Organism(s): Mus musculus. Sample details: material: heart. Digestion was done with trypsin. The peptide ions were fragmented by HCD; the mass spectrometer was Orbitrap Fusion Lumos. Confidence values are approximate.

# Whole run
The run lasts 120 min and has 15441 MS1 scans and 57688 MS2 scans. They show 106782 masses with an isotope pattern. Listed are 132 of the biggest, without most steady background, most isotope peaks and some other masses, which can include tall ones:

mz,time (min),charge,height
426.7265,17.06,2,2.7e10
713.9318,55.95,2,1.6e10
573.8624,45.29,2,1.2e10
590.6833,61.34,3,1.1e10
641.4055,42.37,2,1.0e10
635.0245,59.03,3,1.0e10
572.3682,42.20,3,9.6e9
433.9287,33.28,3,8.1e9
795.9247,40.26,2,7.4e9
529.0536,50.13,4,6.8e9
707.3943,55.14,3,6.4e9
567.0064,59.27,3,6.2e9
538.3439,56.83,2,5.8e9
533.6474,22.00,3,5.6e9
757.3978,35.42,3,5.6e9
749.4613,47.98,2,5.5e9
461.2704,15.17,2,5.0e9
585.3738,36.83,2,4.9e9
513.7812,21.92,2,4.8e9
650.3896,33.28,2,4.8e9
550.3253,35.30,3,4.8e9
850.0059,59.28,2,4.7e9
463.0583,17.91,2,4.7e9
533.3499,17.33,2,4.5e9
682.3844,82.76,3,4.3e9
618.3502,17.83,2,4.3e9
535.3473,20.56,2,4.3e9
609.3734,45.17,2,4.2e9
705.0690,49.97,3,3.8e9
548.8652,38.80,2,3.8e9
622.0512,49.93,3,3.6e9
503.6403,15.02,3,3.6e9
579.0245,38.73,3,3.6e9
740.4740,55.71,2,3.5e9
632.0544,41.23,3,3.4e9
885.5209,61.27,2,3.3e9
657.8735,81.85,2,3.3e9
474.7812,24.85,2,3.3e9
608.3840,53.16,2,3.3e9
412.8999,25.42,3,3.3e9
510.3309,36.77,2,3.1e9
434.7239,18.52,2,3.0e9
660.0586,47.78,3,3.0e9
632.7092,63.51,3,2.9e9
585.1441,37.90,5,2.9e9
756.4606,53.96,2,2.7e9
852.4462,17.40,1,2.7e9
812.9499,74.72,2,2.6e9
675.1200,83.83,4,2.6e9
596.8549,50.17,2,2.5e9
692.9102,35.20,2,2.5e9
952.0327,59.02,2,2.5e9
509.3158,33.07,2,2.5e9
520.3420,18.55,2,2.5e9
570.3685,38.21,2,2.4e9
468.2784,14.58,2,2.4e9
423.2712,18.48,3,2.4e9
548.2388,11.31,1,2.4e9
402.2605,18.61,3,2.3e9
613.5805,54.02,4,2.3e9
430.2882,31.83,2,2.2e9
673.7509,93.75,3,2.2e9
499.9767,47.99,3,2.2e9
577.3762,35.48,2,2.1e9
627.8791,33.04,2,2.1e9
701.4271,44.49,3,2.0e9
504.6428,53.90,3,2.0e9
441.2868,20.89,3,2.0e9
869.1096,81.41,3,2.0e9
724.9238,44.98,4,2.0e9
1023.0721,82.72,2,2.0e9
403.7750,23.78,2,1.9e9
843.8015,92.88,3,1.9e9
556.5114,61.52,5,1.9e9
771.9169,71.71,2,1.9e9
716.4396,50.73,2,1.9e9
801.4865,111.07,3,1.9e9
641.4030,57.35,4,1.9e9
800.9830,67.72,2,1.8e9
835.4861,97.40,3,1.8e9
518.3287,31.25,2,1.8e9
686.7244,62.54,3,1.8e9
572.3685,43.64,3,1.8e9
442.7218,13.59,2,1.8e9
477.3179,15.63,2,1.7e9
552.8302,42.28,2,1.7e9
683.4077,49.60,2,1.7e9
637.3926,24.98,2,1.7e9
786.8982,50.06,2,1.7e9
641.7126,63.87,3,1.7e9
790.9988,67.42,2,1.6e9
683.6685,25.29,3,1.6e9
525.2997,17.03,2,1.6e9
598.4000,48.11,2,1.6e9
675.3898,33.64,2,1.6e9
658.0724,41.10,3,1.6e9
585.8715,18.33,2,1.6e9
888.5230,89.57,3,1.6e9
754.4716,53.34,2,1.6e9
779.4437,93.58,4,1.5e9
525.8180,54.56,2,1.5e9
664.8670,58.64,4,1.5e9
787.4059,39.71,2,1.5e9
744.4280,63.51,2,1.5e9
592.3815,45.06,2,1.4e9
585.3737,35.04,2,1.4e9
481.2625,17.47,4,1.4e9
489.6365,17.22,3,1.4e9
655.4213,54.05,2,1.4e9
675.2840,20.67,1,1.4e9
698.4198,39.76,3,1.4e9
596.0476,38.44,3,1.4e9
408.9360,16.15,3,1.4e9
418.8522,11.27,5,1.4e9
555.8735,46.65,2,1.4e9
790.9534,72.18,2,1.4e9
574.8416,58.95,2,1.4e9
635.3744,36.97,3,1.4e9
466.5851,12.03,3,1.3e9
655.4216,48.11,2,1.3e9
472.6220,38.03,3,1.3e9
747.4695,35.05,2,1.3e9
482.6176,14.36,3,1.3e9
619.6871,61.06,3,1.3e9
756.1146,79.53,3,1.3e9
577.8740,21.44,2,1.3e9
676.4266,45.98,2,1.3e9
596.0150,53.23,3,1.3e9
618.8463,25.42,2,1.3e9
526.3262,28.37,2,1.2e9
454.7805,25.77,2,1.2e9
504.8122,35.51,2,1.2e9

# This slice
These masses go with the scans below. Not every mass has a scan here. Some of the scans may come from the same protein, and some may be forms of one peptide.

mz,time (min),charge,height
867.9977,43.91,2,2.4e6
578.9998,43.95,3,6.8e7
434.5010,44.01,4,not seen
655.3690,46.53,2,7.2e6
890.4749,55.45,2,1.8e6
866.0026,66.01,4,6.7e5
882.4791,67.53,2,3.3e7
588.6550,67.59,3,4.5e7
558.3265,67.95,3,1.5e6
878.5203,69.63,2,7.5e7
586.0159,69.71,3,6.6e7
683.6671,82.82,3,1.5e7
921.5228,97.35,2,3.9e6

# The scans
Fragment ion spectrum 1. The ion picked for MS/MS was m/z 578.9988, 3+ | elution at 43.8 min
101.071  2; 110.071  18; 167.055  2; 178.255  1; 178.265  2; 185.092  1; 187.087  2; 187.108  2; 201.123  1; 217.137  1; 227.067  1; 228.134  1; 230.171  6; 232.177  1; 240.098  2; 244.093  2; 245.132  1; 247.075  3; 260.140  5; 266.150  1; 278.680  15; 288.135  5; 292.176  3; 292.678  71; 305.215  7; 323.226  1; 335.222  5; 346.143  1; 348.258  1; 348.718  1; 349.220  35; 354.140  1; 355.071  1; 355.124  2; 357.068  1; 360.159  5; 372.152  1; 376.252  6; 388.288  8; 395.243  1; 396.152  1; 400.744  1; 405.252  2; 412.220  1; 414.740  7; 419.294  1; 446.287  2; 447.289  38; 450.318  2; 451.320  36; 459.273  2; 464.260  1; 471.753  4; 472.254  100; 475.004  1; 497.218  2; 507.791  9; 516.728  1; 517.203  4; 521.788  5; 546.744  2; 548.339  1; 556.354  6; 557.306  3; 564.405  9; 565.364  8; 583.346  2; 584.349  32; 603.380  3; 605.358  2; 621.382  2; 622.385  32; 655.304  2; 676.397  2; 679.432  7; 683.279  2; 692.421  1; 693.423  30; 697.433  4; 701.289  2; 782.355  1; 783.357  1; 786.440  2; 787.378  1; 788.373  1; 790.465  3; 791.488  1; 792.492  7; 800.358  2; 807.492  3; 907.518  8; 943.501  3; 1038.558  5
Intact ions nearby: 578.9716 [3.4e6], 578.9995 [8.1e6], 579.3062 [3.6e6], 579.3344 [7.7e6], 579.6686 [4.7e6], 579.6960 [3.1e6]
Peptide matches:
  (+304.21)-AAHLMDVAGNK(+304.21) [near certain, 99%]
Fragment annotation: 451.320 y1 | 565.364 y2 | 622.385 y3 | 693.423 y4 | 792.492 y5 | 907.518 y6 | 1038.558 y7 | 376.252 b1 | 447.289 b2 | 584.349 b3 | 292.678 b3++ | 697.433 b4 | 349.220 b4++ | 414.740 b5++ | 943.501 b6 | 472.254 b6++ | 521.788 b7++ | 557.306 b8++ | 548.339 y2-NH3 | 605.358 y3-NH3 | 676.397 y4-NH3 | 348.258 a1 | 419.294 a2 | 556.354 a3 | 217.137 int. LM-CO | 228.134 int. VAG | 245.132 int. LM | 247.075 int. MD | 346.143 int. MDV | 360.159 int. LMD | 497.218 int. HLMD | 110.071 imm(H) | 305.215 tag ion

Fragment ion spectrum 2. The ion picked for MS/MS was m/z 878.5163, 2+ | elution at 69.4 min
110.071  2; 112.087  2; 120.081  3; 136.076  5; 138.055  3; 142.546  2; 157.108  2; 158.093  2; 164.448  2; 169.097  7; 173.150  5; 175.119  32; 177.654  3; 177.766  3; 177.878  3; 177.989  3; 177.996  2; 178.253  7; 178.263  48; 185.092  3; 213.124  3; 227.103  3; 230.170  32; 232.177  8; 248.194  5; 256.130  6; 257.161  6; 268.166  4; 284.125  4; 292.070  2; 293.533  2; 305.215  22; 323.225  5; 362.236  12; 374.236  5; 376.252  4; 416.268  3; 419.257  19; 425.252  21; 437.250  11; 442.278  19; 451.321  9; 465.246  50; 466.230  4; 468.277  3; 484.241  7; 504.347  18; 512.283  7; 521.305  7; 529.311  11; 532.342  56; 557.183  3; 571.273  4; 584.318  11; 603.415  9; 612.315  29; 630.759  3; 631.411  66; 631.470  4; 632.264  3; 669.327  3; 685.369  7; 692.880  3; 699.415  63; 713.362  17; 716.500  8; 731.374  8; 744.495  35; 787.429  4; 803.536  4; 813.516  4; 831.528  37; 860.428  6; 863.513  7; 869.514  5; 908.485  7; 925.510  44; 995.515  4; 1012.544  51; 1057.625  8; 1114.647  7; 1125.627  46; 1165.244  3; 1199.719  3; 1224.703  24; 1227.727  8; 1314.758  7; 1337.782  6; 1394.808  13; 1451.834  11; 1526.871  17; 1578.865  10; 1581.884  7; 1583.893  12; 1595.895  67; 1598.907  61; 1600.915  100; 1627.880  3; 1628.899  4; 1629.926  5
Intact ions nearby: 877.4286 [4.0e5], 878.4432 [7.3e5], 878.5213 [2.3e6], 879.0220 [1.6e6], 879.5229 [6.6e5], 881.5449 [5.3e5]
Peptide matches:
  (+304.21)-GGLVISPEGLSPAVR [near certain, 99%]
Fragment annotation: 175.119 y1 | 442.278 y4 | 529.311 y5 | 699.415 y7 | 925.510 y9 | 1012.544 y10 | 1125.627 y11 | 1224.703 y12 | 1337.782 y13 | 1394.808 y14 | 362.236 b1 | 419.257 b2 | 532.342 b3 | 631.411 b4 | 744.495 b5 | 831.528 b6 | 1057.625 b8 | 1114.647 b9 | 1227.727 b10 | 1314.758 b11 | 157.108 y1-H2O | 158.093 y1-NH3 | 257.161 y2-NH3 | 425.252 y4-NH3 | 512.283 y5-NH3 | 908.485 y9-NH3 | 995.515 y10-NH3 | 813.516 b6-H2O | 504.347 a3 | 603.415 a4 | 716.500 a5 | 803.536 a6 | 869.514 precursor-H2O++ | 169.097 int. PA | 185.092 int. SP | 227.103 int. PE | 256.130 int. SPA | 268.166 int. PAV | 284.125 int. PEG | 484.241 int. PEGLS | 112.087 imm(R-NH3) | 305.215 tag ion

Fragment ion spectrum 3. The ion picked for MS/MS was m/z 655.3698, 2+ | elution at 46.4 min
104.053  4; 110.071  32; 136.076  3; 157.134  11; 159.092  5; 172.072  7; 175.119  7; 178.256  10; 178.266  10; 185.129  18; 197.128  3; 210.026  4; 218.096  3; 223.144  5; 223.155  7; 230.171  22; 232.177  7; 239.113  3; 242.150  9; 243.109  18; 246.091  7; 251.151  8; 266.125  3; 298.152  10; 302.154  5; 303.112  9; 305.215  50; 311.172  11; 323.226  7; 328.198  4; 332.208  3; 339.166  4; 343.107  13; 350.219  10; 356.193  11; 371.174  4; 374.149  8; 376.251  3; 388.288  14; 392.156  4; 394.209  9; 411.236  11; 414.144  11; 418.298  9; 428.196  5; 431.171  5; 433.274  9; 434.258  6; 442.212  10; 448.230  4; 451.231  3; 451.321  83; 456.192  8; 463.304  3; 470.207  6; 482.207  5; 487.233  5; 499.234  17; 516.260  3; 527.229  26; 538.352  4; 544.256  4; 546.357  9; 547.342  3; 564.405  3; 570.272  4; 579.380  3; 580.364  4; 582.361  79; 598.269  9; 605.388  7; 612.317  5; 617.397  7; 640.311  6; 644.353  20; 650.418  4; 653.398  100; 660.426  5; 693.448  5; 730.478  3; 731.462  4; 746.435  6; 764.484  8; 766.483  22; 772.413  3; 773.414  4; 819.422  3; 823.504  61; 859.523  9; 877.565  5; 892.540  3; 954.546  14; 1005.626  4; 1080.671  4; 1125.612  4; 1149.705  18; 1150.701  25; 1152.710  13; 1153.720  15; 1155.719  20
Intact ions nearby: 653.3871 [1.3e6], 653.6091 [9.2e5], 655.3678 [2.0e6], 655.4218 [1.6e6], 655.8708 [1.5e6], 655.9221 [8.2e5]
Peptide matches:
  IAGNMGLAMK(+304.21) [near certain, 99%]
Fragment annotation: 451.321 y1 | 582.361 y2 | 653.398 y3 | 766.483 y4 | 823.504 y5 | 954.546 y6 | 1125.612 y8 | 185.129 b2 | 242.150 b3 | 356.193 b4 | 487.233 b5 | 544.256 b6 | 339.166 b4-NH3 | 470.207 b5-NH3 | 527.229 b6-NH3 | 640.311 b7-NH3 | 157.134 a2 | 328.198 a4 | 516.260 a6 | 172.072 int. GN | 218.096 int. NM-CO | 243.109 int. AGN | 246.091 int. NM | 302.154 int. MGL | 303.112 int. GNM | 374.149 int. AGNM | 104.053 imm(M) | 305.215 tag ion

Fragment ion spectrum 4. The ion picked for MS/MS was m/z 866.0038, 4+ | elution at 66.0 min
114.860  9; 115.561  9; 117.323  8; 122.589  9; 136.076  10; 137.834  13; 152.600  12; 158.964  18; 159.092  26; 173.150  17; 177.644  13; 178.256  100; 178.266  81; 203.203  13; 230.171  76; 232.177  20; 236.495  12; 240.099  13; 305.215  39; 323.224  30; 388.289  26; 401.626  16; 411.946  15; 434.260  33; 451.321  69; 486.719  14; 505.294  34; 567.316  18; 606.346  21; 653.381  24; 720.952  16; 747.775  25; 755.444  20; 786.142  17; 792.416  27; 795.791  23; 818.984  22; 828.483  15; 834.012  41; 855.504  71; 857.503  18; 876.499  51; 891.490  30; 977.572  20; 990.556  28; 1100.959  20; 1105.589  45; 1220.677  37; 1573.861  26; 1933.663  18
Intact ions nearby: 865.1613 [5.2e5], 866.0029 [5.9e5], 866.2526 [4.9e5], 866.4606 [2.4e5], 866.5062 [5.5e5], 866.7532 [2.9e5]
Peptide matches:
  (+304.21)-EATWVVDVK(+304.21)N(+0.98)GK(+304.21)GSVLPNSDK(+304.21) [near certain, 98%]
Fragment annotation: 451.321 y1 | 653.381 y3 | 977.572 y6 | 1220.677 y9 | 855.504 y11++ | 786.142 y14+++ | 857.503 y16+++ | 434.260 b1 | 505.294 b2 | 606.346 b3 | 792.416 b4 | 891.490 b5 | 990.556 b6 | 1105.589 b7 | 818.984 b9++ | 876.499 b10++ | 747.775 b12+++ | 795.791 b14+++ | 159.092 imm(W) | 305.215 tag ion

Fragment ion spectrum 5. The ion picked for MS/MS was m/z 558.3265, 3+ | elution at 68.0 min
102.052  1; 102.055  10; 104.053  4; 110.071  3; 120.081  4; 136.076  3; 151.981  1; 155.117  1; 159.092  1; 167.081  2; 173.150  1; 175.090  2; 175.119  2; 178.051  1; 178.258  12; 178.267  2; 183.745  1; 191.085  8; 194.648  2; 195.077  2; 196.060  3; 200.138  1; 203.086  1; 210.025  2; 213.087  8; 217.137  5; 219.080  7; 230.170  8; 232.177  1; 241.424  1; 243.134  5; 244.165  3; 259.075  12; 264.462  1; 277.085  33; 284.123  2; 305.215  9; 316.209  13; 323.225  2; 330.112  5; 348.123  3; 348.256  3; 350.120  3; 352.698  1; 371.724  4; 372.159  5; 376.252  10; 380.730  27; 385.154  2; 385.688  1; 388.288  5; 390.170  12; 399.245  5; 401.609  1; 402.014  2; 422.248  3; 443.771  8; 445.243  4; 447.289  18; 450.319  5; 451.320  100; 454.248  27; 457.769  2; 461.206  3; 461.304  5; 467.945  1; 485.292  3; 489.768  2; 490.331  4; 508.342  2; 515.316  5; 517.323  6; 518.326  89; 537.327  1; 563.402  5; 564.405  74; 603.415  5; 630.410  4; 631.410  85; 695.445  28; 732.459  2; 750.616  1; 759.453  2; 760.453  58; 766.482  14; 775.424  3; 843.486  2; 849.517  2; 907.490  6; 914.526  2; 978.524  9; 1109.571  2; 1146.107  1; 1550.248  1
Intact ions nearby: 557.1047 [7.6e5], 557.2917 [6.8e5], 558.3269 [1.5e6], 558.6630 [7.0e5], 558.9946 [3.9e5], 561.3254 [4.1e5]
Peptide matches:
  (+304.21)-AAALEM(+15.99)AMIK(+304.21) [near certain, 99%]
Fragment annotation: 451.320 y1 | 564.405 y2 | 695.445 y3 | 766.482 y4 | 376.252 b1 | 447.289 b2 | 518.326 b3 | 631.410 b4 | 760.453 b5 | 907.490 b6 | 978.524 b7 | 1109.571 b8 | 849.517 y5-CH4SO | 843.486 b6-CH4SO | 914.526 b7-CH4SO | 348.256 a1 | 490.331 a3 | 603.415 a4 | 732.459 a5 | 175.090 int. AM-CO | 191.085 int. M(+15.99)A-CO | 203.086 int. AM | 219.080 int. M(+15.99)A | 243.134 int. LE | 259.075 int. EM(+15.99)-H2O | 277.085 int. EM(+15.99) | 330.112 int. EM(+15.99)A-H2O | 348.123 int. EM(+15.99)A | 350.120 int. M(+15.99)AM | 372.159 int. LEM(+15.99)-H2O | 390.170 int. LEM(+15.99) | 461.206 int. ALEM(+15.99) | 102.055 imm(E) | 104.053 imm(M) | 305.215 tag ion

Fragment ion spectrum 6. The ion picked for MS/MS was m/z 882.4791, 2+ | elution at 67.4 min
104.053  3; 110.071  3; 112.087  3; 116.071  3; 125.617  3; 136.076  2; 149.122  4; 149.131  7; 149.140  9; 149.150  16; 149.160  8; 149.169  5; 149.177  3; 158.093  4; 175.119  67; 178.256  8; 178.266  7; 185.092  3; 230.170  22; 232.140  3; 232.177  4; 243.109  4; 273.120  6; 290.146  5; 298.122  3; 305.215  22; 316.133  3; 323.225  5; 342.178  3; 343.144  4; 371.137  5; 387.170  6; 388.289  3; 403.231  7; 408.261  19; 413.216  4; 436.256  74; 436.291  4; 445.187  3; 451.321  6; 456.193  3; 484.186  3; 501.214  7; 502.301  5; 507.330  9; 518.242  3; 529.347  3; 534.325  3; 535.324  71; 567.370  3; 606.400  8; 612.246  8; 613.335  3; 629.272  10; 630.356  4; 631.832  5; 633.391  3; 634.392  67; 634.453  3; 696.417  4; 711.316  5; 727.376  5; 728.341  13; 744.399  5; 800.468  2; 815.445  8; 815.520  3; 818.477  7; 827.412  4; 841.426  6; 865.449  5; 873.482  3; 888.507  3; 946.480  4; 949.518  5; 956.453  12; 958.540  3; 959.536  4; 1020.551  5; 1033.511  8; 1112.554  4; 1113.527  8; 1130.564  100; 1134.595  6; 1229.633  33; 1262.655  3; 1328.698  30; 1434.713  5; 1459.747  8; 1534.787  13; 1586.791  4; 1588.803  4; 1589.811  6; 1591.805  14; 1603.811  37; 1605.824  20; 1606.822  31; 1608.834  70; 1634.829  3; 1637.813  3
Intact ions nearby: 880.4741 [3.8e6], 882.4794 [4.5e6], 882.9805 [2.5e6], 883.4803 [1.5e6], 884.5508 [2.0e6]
Peptide matches:
  (+304.21)-MVVPSMANQVIDR [near certain, 99%]
Fragment annotation: 175.119 y1 | 290.146 y2 | 403.231 y3 | 502.301 y4 | 630.356 y5 | 744.399 y6 | 815.445 y7 | 946.480 y8 | 1033.511 y9 | 1130.564 y10 | 1229.633 y11 | 1328.698 y12 | 436.256 b1 | 535.324 b2 | 634.392 b3 | 818.477 b5 | 949.518 b6 | 1020.551 b7 | 1134.595 b8 | 1262.655 b9 | 158.093 y1-NH3 | 273.120 y2-NH3 | 613.335 y5-NH3 | 727.376 y6-NH3 | 1112.554 y10-H2O | 1113.527 y10-NH3 | 800.468 b5-H2O | 408.261 a1 | 507.330 a2 | 606.400 a3 | 185.092 int. PS | 243.109 int. NQ | 298.122 int. PSM-H2O | 316.133 int. PSM | 342.178 int. NQV | 387.170 int. PSMA | 413.216 int. ANQV | 445.187 int. MANQ | 501.214 int. PSMAN | 629.272 int. PSMANQ | 104.053 imm(M) | 112.087 imm(R-NH3) | 305.215 tag ion

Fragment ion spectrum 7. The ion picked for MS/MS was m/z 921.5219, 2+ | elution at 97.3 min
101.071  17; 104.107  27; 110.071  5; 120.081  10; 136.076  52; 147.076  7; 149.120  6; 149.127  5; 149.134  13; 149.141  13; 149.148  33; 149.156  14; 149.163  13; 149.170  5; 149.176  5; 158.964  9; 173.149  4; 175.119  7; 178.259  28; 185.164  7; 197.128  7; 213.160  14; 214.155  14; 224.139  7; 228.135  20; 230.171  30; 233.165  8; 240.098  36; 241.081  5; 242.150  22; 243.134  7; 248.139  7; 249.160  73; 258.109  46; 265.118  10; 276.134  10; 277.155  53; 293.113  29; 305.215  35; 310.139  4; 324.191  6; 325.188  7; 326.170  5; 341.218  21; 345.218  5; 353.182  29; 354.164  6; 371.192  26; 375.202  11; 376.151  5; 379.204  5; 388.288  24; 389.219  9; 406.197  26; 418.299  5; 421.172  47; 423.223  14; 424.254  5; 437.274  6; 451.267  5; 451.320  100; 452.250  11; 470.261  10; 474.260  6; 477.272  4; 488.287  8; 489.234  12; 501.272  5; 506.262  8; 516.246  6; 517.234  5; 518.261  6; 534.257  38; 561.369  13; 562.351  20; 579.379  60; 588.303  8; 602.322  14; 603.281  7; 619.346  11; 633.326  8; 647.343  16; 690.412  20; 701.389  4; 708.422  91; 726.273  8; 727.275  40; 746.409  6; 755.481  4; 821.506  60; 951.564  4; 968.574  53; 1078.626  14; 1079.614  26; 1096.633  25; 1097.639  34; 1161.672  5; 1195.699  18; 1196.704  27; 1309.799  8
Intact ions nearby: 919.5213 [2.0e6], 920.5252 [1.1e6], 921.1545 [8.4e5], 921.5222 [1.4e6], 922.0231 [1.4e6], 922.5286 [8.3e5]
Peptide matches:
  LYEQLVQFIEQK(+304.21) [near certain, 99%]
Fragment annotation: 451.320 y1 | 579.379 y2 | 708.422 y3 | 821.506 y4 | 968.574 y5 | 1096.633 y6 | 1195.699 y7 | 277.155 b2 | 406.197 b3 | 534.257 b4 | 647.343 b5 | 746.409 b6 | 561.369 y2-H2O | 562.351 y2-NH3 | 690.412 y3-H2O | 1078.626 y6-H2O | 1079.614 y6-NH3 | 516.246 b4-H2O | 517.234 b4-NH3 | 249.160 a2 | 506.262 a4 | 619.346 a5 | 185.164 int. LV-CO | 213.160 int. LV | 214.155 int. QL-CO | 228.135 int. VQ | 240.098 int. EQ-H2O | 242.150 int. QL | 243.134 int. IE | 248.139 int. QF-CO | 258.109 int. EQ | 265.118 int. YE-CO | 276.134 int. QF | 293.113 int. YE | 341.218 int. QLV | 353.182 int. EQL-H2O | 371.192 int. EQL | 375.202 int. VQF | 389.219 int. QFI | 421.172 int. YEQ | 470.261 int. EQLV | 488.287 int. LVQF | 518.261 int. QFIE | 101.071 imm(Q) | 120.081 imm(F) | 136.076 imm(Y) | 305.215 tag ion | 1097.639 y6 iso1

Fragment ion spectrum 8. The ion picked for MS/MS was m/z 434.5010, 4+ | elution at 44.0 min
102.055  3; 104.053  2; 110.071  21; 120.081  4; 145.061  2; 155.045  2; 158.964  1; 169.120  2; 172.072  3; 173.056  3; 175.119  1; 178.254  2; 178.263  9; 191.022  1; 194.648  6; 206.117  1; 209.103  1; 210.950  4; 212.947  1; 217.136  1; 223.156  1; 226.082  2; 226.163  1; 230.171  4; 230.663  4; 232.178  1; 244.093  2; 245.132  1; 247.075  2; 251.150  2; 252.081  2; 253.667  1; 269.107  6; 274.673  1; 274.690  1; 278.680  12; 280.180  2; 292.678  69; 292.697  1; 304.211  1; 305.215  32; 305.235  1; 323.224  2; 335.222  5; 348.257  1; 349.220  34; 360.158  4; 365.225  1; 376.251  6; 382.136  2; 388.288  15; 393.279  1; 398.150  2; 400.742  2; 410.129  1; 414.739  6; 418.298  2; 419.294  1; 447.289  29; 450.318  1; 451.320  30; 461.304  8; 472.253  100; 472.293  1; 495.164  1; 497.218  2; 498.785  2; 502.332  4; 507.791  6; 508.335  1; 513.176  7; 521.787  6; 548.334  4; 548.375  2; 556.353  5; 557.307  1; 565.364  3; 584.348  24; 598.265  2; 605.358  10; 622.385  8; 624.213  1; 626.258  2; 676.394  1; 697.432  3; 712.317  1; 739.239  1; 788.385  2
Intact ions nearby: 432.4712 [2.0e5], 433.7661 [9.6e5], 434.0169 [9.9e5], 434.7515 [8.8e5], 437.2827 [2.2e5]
The same neutral mass as scan 1, in a different charge state and at about the same time. Recurring here: scan 1's b4++, b5++, b6++, b7++, b8++, y1, y2 and y3.
Peptide matches:
  (+304.21)-AAHLMDVAGNK(+304.21) [near certain, 99%]
Fragment annotation: 451.320 y1 | 226.163 y1++ | 565.364 y2 | 622.385 y3 | 376.251 b1 | 447.289 b2 | 584.348 b3 | 292.678 b3++ | 697.432 b4 | 349.220 b4++ | 414.739 b5++ | 472.253 b6++ | 521.787 b7++ | 557.307 b8++ | 548.334 y2-NH3 | 274.673 y2-NH3++ | 605.358 y3-NH3 | 676.394 y4-NH3 | 348.257 a1 | 419.294 a2 | 556.353 a3 | 172.072 int. GN | 209.103 int. AH | 217.136 int. LM-CO | 223.156 int. HL-CO | 245.132 int. LM | 247.075 int. MD | 251.150 int. HL | 360.158 int. LMD | 497.218 int. HLMD | 104.053 imm(M) | 110.071 imm(H) | 305.215 tag ion

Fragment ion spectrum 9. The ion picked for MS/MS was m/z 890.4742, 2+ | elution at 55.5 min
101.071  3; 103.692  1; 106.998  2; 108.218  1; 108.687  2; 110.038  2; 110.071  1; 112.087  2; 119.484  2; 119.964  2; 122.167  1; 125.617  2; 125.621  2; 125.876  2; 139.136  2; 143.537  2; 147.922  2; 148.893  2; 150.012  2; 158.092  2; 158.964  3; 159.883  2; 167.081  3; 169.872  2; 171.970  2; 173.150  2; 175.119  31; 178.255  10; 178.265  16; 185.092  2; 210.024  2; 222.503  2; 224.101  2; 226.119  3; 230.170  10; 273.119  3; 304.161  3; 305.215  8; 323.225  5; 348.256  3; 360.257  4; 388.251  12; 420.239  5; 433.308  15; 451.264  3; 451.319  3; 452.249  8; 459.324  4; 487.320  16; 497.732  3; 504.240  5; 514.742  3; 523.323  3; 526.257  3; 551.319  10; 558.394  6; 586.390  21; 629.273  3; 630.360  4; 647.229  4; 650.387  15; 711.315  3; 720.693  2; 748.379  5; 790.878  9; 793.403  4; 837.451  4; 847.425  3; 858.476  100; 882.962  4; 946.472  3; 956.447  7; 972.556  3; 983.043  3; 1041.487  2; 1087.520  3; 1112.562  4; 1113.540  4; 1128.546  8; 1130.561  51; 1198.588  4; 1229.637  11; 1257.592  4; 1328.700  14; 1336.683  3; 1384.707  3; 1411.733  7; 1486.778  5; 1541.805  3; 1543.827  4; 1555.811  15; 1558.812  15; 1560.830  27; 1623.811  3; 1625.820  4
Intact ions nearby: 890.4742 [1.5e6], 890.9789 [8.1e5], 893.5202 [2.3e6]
Against scan 6, this peptide measures about 15.99 Da heavier. Recurring here: that scan's y1, y5, y8, y10, y11 and y12. Shifted by that mass: scan 6's b1 to 452.249, b2 to 551.319, b3 to 650.387.
Peptide matches:
  (+304.21)-M(+15.99)VVPSMANQVIDR [near certain, 99%]
Fragment annotation: 175.119 y1 | 630.360 y5 | 946.472 y8 | 1130.561 y10 | 1229.637 y11 | 1328.700 y12 | 452.249 b1 | 551.319 b2 | 650.387 b3 | 158.092 y1-NH3 | 273.119 y2-NH3 | 1112.562 y10-H2O | 1113.540 y10-NH3 | 487.320 b2-CH4SO | 586.390 b3-CH4SO | 972.556 b7-CH4SO | 523.323 a2 | 858.476 precursor-CH4SO++ | 629.273 int. PSMANQ | 101.071 imm(Q) | 112.087 imm(R-NH3) | 305.215 tag ion

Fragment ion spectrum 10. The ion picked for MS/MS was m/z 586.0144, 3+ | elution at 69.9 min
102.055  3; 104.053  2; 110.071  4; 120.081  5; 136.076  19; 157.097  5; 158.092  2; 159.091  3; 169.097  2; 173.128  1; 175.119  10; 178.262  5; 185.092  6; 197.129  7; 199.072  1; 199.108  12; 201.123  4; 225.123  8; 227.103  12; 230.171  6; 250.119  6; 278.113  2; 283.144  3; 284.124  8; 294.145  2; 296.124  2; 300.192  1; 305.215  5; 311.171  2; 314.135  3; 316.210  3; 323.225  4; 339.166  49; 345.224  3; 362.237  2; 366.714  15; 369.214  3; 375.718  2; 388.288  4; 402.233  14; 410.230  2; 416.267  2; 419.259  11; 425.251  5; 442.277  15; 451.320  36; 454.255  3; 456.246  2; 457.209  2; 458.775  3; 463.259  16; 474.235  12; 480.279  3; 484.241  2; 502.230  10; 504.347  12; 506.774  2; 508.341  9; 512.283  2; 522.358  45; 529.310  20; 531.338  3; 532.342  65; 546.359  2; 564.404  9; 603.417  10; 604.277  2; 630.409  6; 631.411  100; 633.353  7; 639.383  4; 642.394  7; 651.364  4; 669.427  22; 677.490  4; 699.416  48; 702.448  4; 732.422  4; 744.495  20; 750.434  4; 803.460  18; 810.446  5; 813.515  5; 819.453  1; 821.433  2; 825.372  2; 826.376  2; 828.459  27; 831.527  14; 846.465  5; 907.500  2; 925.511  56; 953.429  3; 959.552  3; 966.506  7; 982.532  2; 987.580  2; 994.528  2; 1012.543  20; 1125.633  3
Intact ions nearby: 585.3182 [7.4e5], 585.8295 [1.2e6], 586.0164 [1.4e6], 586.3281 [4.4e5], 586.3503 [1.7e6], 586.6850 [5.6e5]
Same neutral mass as scan 2, at another charge. Shared peaks include scan 2's b6, y1, y4, y5, y7, y9, y10 and y11.
Peptide matches:
  (+304.21)-GGLVISPEGLSPAVR [near certain, 99%]
Fragment annotation: 175.119 y1 | 345.224 y3 | 442.277 y4 | 529.310 y5 | 642.394 y6 | 699.416 y7 | 828.459 y8 | 925.511 y9 | 463.259 y9++ | 1012.543 y10 | 506.774 y10++ | 1125.633 y11 | 362.237 b1 | 419.259 b2 | 532.342 b3 | 631.411 b4 | 744.495 b5 | 831.527 b6 | 158.092 y1-NH3 | 425.251 y4-NH3 | 512.283 y5-NH3 | 810.446 y8-H2O | 907.500 y9-H2O | 454.255 y9-H2O++ | 994.528 y10-H2O | 813.515 b6-H2O | 504.347 a3 | 603.417 a4 | 157.097 int. SP-CO | 169.097 int. PA | 173.128 int. IS-CO | 185.092 int. SP | 199.108 int. PE-CO | 201.123 int. IS | 227.103 int. PE | 284.124 int. PEG | 296.124 int. SPE-H2O | 300.192 int. VIS | 314.135 int. SPE | 369.214 int. LSPA | 484.241 int. PEGLS | 102.055 imm(E) | 305.215 tag ion

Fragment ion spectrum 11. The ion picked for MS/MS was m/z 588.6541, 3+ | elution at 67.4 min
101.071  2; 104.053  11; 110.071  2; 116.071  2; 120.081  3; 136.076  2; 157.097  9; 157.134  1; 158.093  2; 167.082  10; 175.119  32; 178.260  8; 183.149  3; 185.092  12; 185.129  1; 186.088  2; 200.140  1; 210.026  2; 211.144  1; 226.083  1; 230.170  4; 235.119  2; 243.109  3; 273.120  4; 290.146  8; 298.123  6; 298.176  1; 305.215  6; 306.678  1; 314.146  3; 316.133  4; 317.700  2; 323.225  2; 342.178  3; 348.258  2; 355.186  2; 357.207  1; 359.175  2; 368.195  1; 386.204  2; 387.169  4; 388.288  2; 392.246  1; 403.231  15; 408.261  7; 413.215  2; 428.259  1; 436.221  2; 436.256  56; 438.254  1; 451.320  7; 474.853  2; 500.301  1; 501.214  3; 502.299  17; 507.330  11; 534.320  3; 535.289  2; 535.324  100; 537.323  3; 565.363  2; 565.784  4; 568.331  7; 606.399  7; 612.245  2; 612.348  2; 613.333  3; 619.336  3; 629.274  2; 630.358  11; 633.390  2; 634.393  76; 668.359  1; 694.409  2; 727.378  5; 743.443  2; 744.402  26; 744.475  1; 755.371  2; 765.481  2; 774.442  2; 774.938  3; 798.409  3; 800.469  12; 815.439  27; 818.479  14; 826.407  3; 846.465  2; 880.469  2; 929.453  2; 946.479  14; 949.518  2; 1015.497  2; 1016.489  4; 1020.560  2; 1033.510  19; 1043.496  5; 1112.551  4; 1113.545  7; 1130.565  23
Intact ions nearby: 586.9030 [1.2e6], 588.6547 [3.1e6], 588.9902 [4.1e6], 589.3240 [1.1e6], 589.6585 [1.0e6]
Same neutral mass as scan 6, at another charge and at about the same time. The peaks in common include scan 6's y3, y4, y5, y6, y7, y8, y9 and y10.
Peptide matches:
  (+304.21)-MVVPSMANQVIDR [near certain, 99%]
Fragment annotation: 175.119 y1 | 290.146 y2 | 403.231 y3 | 502.299 y4 | 630.358 y5 | 744.402 y6 | 815.439 y7 | 946.479 y8 | 1033.510 y9 | 1130.565 y10 | 565.784 y10++ | 436.256 b1 | 535.324 b2 | 634.393 b3 | 818.479 b5 | 949.518 b6 | 1020.560 b7 | 158.093 y1-NH3 | 273.120 y2-NH3 | 386.204 y3-NH3 | 612.348 y5-H2O | 613.333 y5-NH3 | 306.678 y5-H2O++ | 727.378 y6-NH3 | 798.409 y7-NH3 | 929.453 y8-NH3 | 1015.497 y9-H2O | 1016.489 y9-NH3 | 1112.551 y10-H2O | 1113.545 y10-NH3 | 800.469 b5-H2O | 408.261 a1 | 507.330 a2 | 606.399 a3 | 157.097 int. PS-CO | 167.082 int. PS-H2O | 185.092 int. PS | 186.088 int. AN | 243.109 int. NQ | 298.123 int. PSM-H2O | 314.146 int. ANQ | 316.133 int. PSM | 342.178 int. NQV | 387.169 int. PSMA | 413.215 int. ANQV | 501.214 int. PSMAN | 629.274 int. PSMANQ | 101.071 imm(Q) | 104.053 imm(M) | 305.215 tag ion

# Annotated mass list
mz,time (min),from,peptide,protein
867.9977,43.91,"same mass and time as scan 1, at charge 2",(+304.21)-AAHLMDVAGNK(+304.21),Acad10
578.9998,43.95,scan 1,(+304.21)-AAHLMDVAGNK(+304.21),Acad10
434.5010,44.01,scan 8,(+304.21)-AAHLMDVAGNK(+304.21),Acad10
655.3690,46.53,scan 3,IAGNMGLAMK(+304.21),Scp2
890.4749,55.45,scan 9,(+304.21)-M(+15.99)VVPSMANQVIDR,a variant or close relative of Acad10
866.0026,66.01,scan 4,(+304.21)-EATWVVDVK(+304.21)N(+0.98)GK(+304.21)GSVLPNSDK(+304.21),Scp2
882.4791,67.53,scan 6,(+304.21)-MVVPSMANQVIDR,a variant or close relative of Acad10
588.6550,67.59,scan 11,(+304.21)-MVVPSMANQVIDR,a variant or close relative of Acad10
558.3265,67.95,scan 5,(+304.21)-AAALEM(+15.99)AMIK(+304.21),a variant or close relative of Acad10
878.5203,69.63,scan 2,(+304.21)-GGLVISPEGLSPAVR,Acad10
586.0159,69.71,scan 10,(+304.21)-GGLVISPEGLSPAVR,Acad10
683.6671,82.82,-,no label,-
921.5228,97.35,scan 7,LYEQLVQFIEQK(+304.21),Acad10

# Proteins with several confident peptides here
- Scans 1, 2, 5, 6, 7, 8, 9, 10 and 11: 5 peptides of Acyl-CoA dehydrogenase family member 10 (Acad10, Q8K370) or of its close relatives.
- Scans 3 and 4: 2 peptides of Sterol carrier protein 2 (Scp2, P32020). These scans cover residues 471-491 and 525-534 of its 547 residues.